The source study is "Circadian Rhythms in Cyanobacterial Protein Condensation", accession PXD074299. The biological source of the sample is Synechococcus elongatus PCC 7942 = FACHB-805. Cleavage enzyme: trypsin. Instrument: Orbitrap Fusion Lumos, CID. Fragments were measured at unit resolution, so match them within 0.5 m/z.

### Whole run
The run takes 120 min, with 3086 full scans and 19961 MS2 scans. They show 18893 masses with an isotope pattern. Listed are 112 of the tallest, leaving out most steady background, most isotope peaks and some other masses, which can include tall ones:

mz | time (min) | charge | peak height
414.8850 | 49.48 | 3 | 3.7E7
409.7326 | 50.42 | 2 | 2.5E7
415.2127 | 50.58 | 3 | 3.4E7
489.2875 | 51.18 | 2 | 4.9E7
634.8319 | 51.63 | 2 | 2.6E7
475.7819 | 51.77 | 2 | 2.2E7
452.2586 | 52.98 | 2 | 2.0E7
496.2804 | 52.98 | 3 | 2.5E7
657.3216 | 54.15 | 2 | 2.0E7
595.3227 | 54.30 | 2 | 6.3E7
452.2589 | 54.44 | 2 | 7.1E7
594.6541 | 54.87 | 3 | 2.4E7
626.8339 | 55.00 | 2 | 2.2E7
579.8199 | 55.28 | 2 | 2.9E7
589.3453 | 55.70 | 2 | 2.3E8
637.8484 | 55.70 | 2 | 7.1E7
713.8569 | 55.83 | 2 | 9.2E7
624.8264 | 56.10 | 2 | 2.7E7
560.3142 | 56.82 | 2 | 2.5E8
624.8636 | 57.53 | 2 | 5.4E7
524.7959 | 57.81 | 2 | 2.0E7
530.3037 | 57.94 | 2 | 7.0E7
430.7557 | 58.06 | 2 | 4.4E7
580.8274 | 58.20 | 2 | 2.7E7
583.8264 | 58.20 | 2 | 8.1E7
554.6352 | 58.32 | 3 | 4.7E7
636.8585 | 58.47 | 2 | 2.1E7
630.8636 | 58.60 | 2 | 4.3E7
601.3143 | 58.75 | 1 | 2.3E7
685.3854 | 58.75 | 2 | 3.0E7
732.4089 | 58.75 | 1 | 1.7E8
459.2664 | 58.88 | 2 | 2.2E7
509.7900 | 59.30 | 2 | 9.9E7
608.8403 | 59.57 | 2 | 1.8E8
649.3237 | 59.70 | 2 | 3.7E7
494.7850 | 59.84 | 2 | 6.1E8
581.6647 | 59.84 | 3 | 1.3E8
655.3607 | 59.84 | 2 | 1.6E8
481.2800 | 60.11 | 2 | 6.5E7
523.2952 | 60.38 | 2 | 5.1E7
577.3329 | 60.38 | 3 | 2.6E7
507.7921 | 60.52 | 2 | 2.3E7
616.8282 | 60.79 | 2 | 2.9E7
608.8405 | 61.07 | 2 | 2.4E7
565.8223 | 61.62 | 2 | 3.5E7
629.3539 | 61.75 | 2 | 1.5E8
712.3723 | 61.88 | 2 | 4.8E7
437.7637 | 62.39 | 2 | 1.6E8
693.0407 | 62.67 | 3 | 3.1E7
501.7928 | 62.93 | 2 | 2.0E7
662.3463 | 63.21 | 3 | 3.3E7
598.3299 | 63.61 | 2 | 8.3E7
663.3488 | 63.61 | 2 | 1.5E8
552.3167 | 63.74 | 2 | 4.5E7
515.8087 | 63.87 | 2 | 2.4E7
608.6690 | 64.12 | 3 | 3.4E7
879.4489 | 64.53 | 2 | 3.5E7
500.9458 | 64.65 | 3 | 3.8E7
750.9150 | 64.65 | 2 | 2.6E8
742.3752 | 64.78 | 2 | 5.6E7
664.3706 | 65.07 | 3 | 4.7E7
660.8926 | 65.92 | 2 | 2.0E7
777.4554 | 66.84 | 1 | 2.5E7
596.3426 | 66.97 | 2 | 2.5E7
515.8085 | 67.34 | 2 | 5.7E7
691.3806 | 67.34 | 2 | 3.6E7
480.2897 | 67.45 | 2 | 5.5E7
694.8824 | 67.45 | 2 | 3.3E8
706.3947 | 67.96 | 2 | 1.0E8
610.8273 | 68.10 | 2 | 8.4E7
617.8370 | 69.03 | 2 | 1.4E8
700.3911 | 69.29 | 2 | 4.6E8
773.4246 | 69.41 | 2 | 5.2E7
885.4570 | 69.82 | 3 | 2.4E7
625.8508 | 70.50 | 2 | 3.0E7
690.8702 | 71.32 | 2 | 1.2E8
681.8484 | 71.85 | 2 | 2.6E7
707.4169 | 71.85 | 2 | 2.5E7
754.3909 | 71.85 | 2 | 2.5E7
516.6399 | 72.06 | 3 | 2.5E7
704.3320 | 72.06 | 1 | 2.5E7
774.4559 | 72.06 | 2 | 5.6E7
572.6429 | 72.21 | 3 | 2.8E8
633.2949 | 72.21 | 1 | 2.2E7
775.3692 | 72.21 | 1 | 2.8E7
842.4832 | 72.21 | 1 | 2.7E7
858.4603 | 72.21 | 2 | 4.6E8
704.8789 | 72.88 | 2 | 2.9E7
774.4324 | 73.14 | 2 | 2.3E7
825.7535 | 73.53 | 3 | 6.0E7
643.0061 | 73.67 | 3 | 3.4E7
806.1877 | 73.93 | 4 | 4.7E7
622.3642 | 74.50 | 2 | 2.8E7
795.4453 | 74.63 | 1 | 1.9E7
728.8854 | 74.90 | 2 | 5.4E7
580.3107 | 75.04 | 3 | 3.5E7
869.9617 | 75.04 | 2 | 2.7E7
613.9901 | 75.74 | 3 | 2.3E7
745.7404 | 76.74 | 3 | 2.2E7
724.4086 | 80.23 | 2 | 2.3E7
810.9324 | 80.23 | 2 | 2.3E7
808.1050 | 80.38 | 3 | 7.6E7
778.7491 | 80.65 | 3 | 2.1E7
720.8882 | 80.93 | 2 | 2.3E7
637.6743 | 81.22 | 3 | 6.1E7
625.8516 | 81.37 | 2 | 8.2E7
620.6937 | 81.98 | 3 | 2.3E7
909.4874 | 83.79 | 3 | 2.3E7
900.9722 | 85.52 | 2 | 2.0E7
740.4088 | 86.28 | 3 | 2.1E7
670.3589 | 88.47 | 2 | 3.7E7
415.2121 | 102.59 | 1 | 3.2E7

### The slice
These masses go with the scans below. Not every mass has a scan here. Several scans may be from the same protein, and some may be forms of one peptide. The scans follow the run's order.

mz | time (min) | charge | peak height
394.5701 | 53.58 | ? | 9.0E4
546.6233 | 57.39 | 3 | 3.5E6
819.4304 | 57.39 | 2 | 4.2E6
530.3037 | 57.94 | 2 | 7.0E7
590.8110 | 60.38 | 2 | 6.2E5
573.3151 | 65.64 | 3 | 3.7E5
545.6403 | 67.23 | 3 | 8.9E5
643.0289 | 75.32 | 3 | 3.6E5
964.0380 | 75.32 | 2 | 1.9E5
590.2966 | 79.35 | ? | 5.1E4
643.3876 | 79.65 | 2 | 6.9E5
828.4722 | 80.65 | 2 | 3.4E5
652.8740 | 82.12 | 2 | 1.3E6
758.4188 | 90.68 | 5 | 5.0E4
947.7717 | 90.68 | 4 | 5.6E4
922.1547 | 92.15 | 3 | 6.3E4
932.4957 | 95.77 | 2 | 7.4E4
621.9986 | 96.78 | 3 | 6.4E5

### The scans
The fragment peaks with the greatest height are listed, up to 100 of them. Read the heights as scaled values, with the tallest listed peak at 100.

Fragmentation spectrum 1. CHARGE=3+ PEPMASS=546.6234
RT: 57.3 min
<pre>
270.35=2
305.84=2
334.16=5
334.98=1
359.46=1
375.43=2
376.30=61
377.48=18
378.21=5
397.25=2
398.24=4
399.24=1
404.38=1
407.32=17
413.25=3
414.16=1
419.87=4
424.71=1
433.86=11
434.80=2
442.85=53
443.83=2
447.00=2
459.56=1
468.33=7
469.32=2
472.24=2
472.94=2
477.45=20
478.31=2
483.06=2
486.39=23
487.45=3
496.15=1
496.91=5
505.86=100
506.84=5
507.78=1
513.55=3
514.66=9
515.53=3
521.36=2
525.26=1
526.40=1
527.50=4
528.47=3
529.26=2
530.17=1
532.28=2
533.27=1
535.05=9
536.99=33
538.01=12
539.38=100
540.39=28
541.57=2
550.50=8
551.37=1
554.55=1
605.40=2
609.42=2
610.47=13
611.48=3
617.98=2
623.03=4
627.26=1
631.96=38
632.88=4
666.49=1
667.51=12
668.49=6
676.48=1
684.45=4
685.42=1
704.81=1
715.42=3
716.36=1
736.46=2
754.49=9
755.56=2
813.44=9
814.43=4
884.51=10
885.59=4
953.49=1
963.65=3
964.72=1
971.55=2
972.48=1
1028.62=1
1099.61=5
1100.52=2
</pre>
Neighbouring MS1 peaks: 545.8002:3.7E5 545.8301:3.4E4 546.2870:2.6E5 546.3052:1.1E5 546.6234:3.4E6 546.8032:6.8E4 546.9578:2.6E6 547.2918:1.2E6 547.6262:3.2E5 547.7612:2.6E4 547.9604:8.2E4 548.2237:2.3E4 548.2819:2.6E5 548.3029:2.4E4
First choice: (tmt)-PADGNEASGAYK(tmt), confident, 99%
From: Transketolase (Synpcc7942_0538, Q31QU9)
Explained peaks:
270.35 y2 2+
376.30 y1
377.48 y1 13C
407.32 b6 2+
413.25 y6 2+
433.86 b7-H2O 2+
442.85 b7 2+
477.45 b8-H2O 2+
486.39 b8 2+
505.86 b9-H2O 2+
514.66 b9 2+
535.05 y8 2+
539.38 y2
540.39 y2 13C
550.50 b10 2+
610.47 y3
611.48 y3 13C
631.96 b11 2+
667.51 y4
668.49 y4 13C
684.45 b5
685.42 b5 13C
754.49 y5
755.56 y5 13C
813.44 b6
814.43 b6 13C
884.51 b7
885.59 b7 13C
971.55 b8
972.48 b8 13C
1099.61 b10
1100.52 b10 13C

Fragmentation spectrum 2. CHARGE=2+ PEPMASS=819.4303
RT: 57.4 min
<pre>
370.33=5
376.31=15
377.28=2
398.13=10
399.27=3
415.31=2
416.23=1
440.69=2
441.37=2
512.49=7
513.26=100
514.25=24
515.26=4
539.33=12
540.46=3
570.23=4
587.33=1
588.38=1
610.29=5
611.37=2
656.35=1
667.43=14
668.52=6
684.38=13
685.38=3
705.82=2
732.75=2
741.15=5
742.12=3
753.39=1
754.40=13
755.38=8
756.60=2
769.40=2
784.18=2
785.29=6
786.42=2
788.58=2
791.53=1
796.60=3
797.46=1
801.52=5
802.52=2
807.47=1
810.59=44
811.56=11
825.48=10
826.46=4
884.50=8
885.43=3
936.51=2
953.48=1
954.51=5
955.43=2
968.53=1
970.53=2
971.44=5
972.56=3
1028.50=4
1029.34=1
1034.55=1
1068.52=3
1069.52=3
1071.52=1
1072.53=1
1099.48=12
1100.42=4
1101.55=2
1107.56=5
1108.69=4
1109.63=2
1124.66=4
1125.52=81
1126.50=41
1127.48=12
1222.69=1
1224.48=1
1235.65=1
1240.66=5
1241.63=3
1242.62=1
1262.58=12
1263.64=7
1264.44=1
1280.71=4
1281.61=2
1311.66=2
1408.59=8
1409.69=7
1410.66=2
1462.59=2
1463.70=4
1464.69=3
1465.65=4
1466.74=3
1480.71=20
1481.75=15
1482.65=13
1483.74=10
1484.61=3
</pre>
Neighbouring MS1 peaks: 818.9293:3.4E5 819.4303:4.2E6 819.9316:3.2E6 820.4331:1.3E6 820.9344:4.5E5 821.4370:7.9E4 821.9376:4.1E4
Same neutral mass as scan 1, at another charge and at about the same time. Shared peaks include that scan's b7, b8, b10, y1, y2, y3, y4 and y5.
First choice: (tmt)-PADGNEASGAYK(tmt), confident, 99%
From: Transketolase (Synpcc7942_0538, Q31QU9)
Explained peaks:
370.33 a2
376.31 y1
377.28 y1 13C
398.13 b2
399.27 b2 13C
513.26 b3
514.25 b3 13C
539.33 y2
540.46 y2 13C
570.23 b4
610.29 y3
611.37 y3 13C
667.43 y4
668.52 y4 13C
684.38 b5
685.38 b5 13C
754.40 y5
755.38 y5 13C
810.59 p-H2O 2+
825.48 y6
826.46 y6 13C
884.50 b7
885.43 b7 13C
936.51 y7-H2O
971.44 b8
972.56 b8 13C
1028.50 b9
1029.34 b9 13C
1068.52 y8
1099.48 b10
1100.42 b10 13C
1107.56 y9-H2O
1108.69 y9-H2O 13C
1125.52 y9
1126.50 y9 13C
1240.66 y10
1241.63 y10 13C
1262.58 b11
1263.64 b11 13C
1311.66 y11

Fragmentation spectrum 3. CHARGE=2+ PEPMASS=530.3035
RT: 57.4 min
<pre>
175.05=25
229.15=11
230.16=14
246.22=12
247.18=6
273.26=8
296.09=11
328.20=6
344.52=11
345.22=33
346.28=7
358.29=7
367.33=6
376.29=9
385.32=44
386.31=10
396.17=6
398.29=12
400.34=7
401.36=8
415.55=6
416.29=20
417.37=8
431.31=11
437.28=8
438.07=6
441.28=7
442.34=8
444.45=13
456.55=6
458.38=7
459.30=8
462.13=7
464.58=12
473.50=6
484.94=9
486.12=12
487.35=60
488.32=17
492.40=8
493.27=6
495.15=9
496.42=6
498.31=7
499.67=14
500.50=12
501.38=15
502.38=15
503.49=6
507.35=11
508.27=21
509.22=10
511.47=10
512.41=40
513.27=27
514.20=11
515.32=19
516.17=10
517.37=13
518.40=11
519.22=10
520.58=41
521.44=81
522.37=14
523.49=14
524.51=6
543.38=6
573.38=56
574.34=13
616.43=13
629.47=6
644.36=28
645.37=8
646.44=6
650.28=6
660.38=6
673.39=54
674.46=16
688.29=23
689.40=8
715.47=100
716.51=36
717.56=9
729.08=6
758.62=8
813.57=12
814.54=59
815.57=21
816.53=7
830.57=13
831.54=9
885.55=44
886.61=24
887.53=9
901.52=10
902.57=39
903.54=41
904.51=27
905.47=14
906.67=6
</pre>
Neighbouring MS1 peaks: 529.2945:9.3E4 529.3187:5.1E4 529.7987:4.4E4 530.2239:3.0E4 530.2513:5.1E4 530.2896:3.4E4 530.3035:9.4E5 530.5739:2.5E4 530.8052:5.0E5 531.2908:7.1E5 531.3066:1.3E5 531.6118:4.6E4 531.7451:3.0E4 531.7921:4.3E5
First choice: (tmt)-DVEAAVAR, confident, 99%
From: Queuine tRNA-ribosyltransferase (tgt, Q8GAA6)
Explained peaks:
175.05 y1
229.15 y2-NH3
246.22 y2
328.20 y3-NH3
345.22 y3 or b1
358.29 y7 2+
416.29 y4 or a2
444.45 b2
487.35 y5
488.32 y5 13C
521.44 p-H2O 2+
573.38 b3
574.34 b3 13C
616.43 y6
644.36 b4
645.37 b4 13C
715.47 y7
716.51 y7 13C
814.54 b6
815.57 b6 13C
885.55 b7
886.61 b7 13C

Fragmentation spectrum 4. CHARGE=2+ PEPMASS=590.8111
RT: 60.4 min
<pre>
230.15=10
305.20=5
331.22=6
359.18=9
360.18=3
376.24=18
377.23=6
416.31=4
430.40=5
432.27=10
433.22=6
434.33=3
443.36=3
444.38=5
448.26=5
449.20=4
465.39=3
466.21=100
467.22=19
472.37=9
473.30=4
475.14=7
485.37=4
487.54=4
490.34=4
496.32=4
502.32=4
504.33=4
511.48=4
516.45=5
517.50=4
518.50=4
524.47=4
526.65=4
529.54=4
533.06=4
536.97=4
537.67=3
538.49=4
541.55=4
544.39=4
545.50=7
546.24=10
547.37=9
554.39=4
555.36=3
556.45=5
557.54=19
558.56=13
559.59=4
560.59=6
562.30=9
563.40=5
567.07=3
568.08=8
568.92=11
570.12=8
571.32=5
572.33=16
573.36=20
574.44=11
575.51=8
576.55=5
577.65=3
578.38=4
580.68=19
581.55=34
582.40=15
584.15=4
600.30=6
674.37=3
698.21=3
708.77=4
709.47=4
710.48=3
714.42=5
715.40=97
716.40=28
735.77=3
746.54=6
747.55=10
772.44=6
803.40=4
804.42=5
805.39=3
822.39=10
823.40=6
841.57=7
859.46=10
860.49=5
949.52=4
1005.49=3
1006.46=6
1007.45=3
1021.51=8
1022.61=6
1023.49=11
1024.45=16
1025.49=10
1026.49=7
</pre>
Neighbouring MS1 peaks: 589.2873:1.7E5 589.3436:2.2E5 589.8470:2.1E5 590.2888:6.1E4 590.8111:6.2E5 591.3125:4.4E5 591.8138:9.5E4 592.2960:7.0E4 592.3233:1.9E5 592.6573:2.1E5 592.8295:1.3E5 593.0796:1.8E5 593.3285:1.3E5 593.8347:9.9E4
First choice: (tmt)-EIQDGSFR, confident, 99%
From: Uncharacterized protein (Synpcc7942_0293, Q31RJ4)
Explained peaks:
305.20 y2-NH3
331.22 a1
359.18 b1
360.18 b1 13C
444.38 a2
448.26 y4-H2O
466.21 y4
467.22 y4 13C
472.37 b2
473.30 b2 13C
572.33 a3
581.55 p-H2O 2+
600.30 b3
715.40 b4
716.40 b4 13C
772.44 b5
804.42 y7-H2O
822.39 y7
823.40 y7 13C
859.46 b6
860.49 b6 13C
1006.46 b7
1007.45 b7 13C

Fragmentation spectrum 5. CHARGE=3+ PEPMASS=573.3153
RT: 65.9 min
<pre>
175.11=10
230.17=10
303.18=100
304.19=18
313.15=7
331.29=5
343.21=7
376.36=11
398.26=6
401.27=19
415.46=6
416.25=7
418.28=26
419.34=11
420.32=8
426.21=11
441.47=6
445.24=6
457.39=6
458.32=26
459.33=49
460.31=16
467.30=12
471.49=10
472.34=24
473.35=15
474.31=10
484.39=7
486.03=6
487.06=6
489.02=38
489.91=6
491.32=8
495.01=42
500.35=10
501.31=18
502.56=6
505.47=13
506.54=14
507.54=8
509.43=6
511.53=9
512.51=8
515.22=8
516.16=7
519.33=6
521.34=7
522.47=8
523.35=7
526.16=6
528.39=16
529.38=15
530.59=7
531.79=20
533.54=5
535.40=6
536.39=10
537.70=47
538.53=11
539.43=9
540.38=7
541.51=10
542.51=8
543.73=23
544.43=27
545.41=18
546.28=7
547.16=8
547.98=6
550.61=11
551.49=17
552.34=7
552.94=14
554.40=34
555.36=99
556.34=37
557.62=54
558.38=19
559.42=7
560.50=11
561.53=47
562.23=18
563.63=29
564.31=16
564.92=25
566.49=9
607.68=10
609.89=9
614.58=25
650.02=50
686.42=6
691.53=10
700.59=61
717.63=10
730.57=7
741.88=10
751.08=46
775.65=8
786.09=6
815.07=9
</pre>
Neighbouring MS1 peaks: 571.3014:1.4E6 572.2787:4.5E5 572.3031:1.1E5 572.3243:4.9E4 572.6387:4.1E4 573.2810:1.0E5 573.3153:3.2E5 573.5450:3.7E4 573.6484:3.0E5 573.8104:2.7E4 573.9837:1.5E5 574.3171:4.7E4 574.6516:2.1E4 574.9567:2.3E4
First choice: no confident match

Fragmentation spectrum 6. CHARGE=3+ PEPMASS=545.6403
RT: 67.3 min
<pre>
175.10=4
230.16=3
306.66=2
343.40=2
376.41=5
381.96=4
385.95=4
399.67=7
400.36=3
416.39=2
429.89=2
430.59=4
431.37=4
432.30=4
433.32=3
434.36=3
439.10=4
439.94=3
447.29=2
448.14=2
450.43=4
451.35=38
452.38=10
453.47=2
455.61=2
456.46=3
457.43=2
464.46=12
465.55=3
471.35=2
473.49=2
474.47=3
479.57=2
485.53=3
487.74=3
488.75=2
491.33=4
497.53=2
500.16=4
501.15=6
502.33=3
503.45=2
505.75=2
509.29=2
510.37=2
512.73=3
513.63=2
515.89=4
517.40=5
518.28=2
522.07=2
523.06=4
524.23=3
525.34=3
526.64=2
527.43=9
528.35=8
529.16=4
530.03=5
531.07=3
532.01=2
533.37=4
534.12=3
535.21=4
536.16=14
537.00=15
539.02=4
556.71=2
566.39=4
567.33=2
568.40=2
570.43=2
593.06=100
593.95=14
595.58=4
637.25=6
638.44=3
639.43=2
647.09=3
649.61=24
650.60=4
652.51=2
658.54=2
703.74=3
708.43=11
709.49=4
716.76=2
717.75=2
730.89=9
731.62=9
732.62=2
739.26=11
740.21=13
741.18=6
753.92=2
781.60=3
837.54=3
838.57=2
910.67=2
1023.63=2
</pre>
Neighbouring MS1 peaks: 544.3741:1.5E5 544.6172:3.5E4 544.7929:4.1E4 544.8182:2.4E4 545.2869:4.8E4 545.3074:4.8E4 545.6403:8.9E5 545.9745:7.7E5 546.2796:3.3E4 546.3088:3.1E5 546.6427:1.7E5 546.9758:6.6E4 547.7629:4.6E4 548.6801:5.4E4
First choice: (tmt)-LLRGEEAADLYR, confident, 99%
From: Nuclease SbcCD subunit D (Synpcc7942_1252, Q31NT7)
Explained peaks:
175.10 y1
343.40 b1
451.35 y3
452.38 y3 13C
456.46 b2
464.46 b6 2+
566.39 y4
567.33 y4 13C
593.06 b9 2+
649.61 b10 2+
708.43 y6
709.49 y6 13C
730.89 b11 2+
837.54 y7

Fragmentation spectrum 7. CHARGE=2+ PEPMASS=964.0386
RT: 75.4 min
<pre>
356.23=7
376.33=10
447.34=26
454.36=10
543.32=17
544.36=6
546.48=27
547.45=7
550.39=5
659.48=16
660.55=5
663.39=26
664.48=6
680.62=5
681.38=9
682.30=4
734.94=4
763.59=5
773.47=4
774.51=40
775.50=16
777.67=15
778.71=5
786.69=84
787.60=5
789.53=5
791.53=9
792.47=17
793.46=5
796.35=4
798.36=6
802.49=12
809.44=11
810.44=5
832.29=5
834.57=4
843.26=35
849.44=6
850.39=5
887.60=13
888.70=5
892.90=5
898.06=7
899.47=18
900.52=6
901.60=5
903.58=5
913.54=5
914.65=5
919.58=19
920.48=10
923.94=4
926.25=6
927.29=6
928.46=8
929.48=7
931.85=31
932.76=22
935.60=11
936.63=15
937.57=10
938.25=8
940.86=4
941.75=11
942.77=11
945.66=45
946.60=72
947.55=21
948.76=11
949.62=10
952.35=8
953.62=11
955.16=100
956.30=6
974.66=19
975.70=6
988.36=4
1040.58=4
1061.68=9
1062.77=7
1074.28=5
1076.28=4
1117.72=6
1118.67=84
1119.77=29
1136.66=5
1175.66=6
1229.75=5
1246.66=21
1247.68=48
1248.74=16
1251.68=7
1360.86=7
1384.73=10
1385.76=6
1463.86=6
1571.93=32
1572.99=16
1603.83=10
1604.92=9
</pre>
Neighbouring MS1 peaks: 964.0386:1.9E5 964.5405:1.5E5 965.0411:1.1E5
First choice: QNLPNLEGSSIDIVAK(tmt), confident, 99%
From: Transketolase (Synpcc7942_0538, Q31QU9)
Explained peaks:
356.23 b3
376.33 y1
447.34 y2
546.48 y3
547.45 y3 13C
550.39 b5-NH3
659.48 y4
660.55 y4 13C
663.39 b6-NH3
664.48 b6-NH3 13C
681.38 y11 2+
774.51 y5
775.50 y5 13C
786.69 y13 2+
791.53 b7-H2O
792.47 b7-NH3
793.46 b7-NH3 13C
809.44 b7
810.44 b7 13C
843.26 y14 2+
849.44 b8-NH3
887.60 y6
888.70 y6 13C
953.62 b9
955.16 p-H2O 2+
974.66 y7
975.70 y7 13C
1040.58 b10
1061.68 y8
1062.77 y8 13C
1118.67 y9
1119.77 y9 13C
1136.66 b11-NH3
1229.75 y10-H2O
1247.68 y10
1248.74 y10 13C
1251.68 b12-NH3
1360.86 y11
1463.86 b14-NH3
1571.93 y13
1572.99 y13 13C

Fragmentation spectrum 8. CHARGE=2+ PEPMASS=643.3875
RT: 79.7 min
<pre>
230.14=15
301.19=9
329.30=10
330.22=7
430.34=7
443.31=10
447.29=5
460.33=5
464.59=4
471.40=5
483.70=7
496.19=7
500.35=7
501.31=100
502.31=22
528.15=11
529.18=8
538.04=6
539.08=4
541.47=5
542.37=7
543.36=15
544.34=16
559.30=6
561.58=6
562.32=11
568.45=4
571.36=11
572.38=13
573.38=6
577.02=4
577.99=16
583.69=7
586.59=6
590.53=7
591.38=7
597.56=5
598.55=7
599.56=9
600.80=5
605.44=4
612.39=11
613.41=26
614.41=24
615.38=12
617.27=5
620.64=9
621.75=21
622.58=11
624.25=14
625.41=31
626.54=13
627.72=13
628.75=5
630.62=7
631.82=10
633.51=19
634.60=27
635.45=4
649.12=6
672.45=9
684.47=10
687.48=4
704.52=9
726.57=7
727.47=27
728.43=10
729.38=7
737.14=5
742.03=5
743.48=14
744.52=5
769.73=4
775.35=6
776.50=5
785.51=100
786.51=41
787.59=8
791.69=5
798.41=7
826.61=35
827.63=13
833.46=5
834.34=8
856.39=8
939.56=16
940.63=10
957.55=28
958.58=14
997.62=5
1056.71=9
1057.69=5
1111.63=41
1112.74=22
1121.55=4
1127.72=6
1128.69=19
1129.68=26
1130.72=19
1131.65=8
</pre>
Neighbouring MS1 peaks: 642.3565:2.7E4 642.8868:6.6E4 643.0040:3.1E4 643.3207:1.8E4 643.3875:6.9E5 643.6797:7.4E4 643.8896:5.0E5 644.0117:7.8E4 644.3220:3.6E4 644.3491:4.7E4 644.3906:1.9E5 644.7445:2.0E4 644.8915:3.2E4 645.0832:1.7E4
First choice: (tmt)-VGDILVLGDR, confident, 99%
From: RNA-binding S4 (Synpcc7942_1503, Q31N36)
Explained peaks:
301.19 a1
329.30 b1
460.33 y4
501.31 b3
502.31 b3 13C
542.37 y5-NH3
559.30 y5
614.41 b4
615.38 b4 13C
634.60 p-H2O 2+
672.45 y6
727.47 b5
728.43 b5 13C
785.51 y7
786.51 y7 13C
826.61 b6
827.63 b6 13C
939.56 b7 or y9-H2O
957.55 y9
958.58 y9 13C
1111.63 b9
1112.74 b9 13C

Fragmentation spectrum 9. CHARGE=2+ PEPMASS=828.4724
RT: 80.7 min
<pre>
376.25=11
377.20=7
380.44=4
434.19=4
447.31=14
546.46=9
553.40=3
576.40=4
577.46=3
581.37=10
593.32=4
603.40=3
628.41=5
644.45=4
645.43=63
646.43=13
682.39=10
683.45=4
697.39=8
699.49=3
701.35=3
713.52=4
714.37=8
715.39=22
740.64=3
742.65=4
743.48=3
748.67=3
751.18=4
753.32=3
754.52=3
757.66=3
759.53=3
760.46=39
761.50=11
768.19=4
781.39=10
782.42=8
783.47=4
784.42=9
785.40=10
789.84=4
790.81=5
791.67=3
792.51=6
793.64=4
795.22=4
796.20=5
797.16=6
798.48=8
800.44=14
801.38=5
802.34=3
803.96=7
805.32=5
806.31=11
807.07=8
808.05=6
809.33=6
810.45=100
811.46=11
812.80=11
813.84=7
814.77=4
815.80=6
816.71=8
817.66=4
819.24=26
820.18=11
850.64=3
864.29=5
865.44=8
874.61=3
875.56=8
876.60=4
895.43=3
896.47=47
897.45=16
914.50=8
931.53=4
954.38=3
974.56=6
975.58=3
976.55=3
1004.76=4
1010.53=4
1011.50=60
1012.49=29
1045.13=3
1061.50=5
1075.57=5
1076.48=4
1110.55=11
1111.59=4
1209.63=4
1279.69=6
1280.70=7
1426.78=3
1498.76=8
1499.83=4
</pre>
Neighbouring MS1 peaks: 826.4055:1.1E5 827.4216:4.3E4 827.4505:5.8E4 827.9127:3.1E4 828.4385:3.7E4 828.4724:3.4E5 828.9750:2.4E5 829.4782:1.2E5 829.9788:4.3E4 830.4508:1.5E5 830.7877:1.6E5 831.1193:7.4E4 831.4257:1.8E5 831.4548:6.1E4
First choice: (tmt)-FGFTVDN(deam)VVAK(tmt), confident, 99%
From: Transketolase (Synpcc7942_0538, Q31QU9)
Explained peaks:
376.25 y1
434.19 b2
447.31 y2
546.46 y3
553.40 a3
581.37 b3
628.41 y4-NH3
645.43 y4
646.43 y4 13C
682.39 b4
683.45 b4 13C
760.46 y5
761.50 y5 13C
781.39 b5
875.56 y6
876.60 y6 13C
896.47 b6
897.45 b6 13C
974.56 y7
975.58 y7 13C
1011.50 b7
1012.49 b7 13C
1075.57 y8
1076.48 y8 13C
1110.55 b8
1111.59 b8 13C
1209.63 b9
1279.69 y10
1280.70 b10

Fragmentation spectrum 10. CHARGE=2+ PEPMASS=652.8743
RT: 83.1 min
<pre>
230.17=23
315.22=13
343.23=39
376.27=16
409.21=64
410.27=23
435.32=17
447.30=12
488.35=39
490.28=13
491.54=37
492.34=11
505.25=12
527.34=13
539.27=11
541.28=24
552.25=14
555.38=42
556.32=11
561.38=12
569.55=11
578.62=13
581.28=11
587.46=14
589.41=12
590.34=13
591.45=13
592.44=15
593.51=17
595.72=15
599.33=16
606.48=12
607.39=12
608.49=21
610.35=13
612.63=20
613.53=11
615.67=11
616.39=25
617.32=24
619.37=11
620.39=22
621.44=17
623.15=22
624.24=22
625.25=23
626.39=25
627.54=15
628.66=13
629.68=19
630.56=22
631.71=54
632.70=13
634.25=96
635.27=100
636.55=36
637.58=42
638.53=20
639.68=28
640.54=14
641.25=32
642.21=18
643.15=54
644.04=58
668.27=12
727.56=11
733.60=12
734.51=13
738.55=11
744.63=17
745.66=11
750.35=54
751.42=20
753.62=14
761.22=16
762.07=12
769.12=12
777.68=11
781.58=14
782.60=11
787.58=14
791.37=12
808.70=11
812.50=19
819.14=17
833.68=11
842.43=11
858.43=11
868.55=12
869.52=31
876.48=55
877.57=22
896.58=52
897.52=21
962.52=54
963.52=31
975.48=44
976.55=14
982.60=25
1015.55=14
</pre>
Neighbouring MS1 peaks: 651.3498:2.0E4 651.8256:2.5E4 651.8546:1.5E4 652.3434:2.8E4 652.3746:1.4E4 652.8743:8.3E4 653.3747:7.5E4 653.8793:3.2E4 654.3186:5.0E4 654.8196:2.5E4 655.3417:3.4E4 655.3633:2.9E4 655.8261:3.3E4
First choice: (tmt)-LPDLIDYAR, confident, 98%
From: Riboflavin biosynthesis protein RibBA (ribBA, Q31NA7)
Explained peaks:
315.22 a1
343.23 b1
409.21 y3
410.27 y3 13C
527.34 a3
555.38 b3
556.32 b3 13C
619.37 y5-H2O
644.04 p-H2O 2+
750.35 y6
751.42 y6 13C
781.58 b5
896.58 b6
897.52 b6 13C
962.52 y8
963.52 y8 13C

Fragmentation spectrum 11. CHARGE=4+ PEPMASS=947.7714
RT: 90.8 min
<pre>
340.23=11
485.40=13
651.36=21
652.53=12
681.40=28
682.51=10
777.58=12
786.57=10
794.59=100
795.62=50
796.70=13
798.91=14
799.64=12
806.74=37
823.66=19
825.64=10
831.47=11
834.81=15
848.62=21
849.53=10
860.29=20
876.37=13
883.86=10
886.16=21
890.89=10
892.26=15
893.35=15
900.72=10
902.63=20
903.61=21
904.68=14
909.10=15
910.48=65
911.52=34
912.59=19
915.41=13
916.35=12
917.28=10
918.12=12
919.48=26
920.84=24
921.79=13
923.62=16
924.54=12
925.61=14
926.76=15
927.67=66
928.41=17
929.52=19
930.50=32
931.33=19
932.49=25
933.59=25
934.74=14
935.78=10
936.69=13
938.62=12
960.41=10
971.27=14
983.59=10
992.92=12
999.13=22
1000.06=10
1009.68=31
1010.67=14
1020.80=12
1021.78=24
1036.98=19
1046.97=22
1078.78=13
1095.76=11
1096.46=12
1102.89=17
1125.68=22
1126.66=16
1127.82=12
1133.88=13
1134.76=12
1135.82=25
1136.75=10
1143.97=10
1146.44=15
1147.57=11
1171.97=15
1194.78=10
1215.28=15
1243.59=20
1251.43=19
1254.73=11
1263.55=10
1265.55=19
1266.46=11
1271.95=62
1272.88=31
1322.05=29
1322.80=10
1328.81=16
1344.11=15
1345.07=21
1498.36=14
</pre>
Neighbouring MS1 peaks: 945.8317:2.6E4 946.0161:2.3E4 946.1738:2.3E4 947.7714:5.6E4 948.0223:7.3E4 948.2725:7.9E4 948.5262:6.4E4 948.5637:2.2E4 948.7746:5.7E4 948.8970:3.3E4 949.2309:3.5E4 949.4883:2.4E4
First choice: (tmt)-ALAPVLPELIGGSADLTHSNLTELHVSGDFQK(tmt), confident, 99%
From: Transketolase (Synpcc7942_0538, Q31QU9)
Explained peaks:
485.40 b3
651.36 y3
681.40 b5
682.51 b5 13C
794.59 b6
795.62 b6 13C
902.63 y14 2+
910.48 y6
911.52 y6 13C
927.67 b25 3+
1009.68 y7
1010.67 y7 13C
1021.78 y16 2+
1135.82 y18 2+
1243.59 y21 2+
1271.95 y22 2+

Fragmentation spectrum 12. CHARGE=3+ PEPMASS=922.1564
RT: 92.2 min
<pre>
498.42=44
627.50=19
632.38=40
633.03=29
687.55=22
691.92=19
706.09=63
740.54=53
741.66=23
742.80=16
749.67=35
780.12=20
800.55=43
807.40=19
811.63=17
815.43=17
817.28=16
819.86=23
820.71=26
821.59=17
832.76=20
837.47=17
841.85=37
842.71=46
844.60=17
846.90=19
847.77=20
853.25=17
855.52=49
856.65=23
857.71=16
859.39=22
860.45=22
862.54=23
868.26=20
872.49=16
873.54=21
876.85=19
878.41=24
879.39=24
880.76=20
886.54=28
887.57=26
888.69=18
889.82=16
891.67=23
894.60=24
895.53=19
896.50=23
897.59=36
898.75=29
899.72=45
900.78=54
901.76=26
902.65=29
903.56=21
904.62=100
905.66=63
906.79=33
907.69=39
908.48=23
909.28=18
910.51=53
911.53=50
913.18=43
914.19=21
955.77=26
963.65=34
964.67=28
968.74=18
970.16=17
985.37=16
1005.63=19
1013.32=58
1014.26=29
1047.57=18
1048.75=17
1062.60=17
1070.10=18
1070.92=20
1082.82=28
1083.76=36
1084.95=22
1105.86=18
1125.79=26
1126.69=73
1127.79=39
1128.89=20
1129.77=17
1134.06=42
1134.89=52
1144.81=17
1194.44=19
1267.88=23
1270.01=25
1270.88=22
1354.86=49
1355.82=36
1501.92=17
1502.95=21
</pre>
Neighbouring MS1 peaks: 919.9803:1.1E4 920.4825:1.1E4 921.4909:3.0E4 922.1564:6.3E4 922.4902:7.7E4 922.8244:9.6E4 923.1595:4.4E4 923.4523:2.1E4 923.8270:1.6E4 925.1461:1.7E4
First choice: (tmt)-ELTNLYYHFSNANLDLEPLLR, confident, 99%
From: tRNA (guanine-N(7)-)-methyltransferase (trmB, P72546)
Explained peaks:
498.42 y4
627.50 y5
632.38 b8 2+
687.55 b4
706.09 b9 2+
740.54 y6
741.66 y6 13C
749.67 b10 2+
800.55 b5
841.85 b12 2+
855.52 y7
856.65 y7 13C
955.77 b14 2+
963.65 b6
968.74 y8
1013.32 b15 2+
1082.82 y9
1126.69 b7
1127.79 b7 13C
1134.06 b17 2+
1354.86 y12
1355.82 y12 13C
1501.92 y13

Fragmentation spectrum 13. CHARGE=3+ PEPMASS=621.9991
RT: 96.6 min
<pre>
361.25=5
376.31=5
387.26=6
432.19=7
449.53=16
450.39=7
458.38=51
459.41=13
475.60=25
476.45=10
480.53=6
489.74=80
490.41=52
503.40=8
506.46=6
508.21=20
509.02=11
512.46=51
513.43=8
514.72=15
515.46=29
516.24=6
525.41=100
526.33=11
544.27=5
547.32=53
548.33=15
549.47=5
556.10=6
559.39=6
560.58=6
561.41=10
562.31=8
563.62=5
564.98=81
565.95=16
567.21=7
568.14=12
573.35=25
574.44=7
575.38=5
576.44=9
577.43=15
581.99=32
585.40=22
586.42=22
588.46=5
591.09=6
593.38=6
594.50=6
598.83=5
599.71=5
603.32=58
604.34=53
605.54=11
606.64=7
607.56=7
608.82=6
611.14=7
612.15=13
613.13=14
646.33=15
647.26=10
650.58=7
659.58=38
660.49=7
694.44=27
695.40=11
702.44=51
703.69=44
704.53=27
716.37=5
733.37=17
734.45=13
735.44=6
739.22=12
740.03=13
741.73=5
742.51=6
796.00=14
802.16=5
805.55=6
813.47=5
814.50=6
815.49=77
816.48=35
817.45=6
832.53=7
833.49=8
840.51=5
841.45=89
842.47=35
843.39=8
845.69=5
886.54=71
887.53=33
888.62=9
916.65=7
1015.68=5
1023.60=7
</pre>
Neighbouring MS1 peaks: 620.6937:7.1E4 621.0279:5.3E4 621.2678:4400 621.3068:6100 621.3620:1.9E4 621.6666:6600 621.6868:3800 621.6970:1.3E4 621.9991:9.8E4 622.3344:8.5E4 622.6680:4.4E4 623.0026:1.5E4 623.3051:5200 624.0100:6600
First choice: (tmt)-TTDFFHALEDALVR, confident, 99%
From: Nuclease SbcCD subunit D (Synpcc7942_1252, Q31NT7)
Explained peaks:
387.26 y3
458.38 y4
459.41 y4 13C
489.74 b6 2+
512.46 y9 2+
525.41 b7 2+
547.32 b3
548.33 b3 13C
573.35 y5
574.44 y5 13C
581.99 b8 2+
646.33 b9 2+
659.58 y11 2+
694.44 b4
695.40 b4 13C
702.44 y6
796.00 b12 2+
815.49 y7
816.48 y7 13C
841.45 b5
842.47 b5 13C
886.54 y8
887.53 y8 13C
1023.60 y9

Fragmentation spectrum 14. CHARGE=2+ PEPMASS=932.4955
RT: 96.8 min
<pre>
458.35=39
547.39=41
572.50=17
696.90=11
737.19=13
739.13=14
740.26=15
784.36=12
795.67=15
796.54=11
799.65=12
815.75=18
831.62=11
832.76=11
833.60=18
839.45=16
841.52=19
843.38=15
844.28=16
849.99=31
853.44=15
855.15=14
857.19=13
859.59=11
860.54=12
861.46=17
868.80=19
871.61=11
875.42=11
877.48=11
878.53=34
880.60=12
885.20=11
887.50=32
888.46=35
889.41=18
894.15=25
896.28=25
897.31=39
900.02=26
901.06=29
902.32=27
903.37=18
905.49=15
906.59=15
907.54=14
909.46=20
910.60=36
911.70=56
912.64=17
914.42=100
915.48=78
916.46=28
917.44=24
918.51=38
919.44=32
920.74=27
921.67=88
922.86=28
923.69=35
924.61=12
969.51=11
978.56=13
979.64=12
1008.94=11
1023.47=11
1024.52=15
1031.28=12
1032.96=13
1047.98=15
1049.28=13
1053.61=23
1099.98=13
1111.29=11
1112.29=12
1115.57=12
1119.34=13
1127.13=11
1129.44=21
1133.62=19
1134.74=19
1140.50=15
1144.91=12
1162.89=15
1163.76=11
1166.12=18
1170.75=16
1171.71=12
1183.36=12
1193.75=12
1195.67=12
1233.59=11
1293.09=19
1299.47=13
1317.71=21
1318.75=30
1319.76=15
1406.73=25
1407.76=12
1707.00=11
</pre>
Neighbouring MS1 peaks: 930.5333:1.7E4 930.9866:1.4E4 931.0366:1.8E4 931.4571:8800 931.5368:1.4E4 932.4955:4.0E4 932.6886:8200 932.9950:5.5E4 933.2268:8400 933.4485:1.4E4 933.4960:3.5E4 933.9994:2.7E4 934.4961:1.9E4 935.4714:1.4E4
Same neutral mass as scan 13, at another charge and at about the same time. Recurring here: that scan's b3, b5, y4 and y9.
First choice: (tmt)-TTDFFHALEDALVR, probable, 90%
From: Nuclease SbcCD subunit D (Synpcc7942_1252, Q31NT7)
Explained peaks:
458.35 y4
547.39 b3
841.52 b5
923.69 p-H2O 2+
978.56 b6
1023.47 y9
1170.75 y10
1171.71 y10 13C
1317.71 y11
1406.73 b10
1407.76 b10 13C

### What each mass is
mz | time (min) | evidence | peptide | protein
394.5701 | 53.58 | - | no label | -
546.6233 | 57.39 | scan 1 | (tmt)-PADGNEASGAYK(tmt) | Transketolase (Q31QU9)
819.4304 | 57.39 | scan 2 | (tmt)-PADGNEASGAYK(tmt) | Transketolase (Q31QU9)
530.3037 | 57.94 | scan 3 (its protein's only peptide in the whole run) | (tmt)-DVEAAVAR | tgt (rests on one peptide)
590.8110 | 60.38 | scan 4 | (tmt)-EIQDGSFR | Uncharacterized protein (Q31RJ4)
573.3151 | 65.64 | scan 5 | no label | -
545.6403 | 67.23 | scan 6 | (tmt)-LLRGEEAADLYR | Nuclease SbcCD subunit D (Q31NT7)
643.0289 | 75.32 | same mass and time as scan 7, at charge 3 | QNLPNLEGSSIDIVAK(tmt) | Transketolase (Q31QU9)
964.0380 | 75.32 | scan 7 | QNLPNLEGSSIDIVAK(tmt) | Transketolase (Q31QU9)
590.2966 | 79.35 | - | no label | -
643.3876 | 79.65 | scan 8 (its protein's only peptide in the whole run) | (tmt)-VGDILVLGDR | RNA-binding S4 (Q31N36) (rests on one peptide)
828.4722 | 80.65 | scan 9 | (tmt)-FGFTVDN(deam)VVAK(tmt) | Transketolase (Q31QU9)
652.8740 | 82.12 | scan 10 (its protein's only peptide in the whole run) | (tmt)-LPDLIDYAR | ribBA (rests on one peptide)
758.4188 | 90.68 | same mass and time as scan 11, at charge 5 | (tmt)-ALAPVLPELIGGSADLTHSNLTELHVSGDFQK(tmt) | Transketolase (Q31QU9)
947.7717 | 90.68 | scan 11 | (tmt)-ALAPVLPELIGGSADLTHSNLTELHVSGDFQK(tmt) | Transketolase (Q31QU9)
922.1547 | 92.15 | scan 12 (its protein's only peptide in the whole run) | (tmt)-ELTNLYYHFSNANLDLEPLLR | trmB (rests on one peptide)
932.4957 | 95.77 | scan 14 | (tmt)-TTDFFHALEDALVR | Nuclease SbcCD subunit D (Q31NT7)
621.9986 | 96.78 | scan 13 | (tmt)-TTDFFHALEDALVR | Nuclease SbcCD subunit D (Q31NT7)

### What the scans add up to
- Scans 1, 2, 7, 9 and 11: 4 peptides of Transketolase (Synpcc7942_0538, Q31QU9). These scans cover residues 371-402, 499-510, 527-542 and 652-662 of its 668 residues.
- Scans 6, 13 and 14: 2 peptides of Nuclease SbcCD subunit D (Synpcc7942_1252, Q31NT7). These scans cover residues 23-36 and 403-414 of its 425 residues.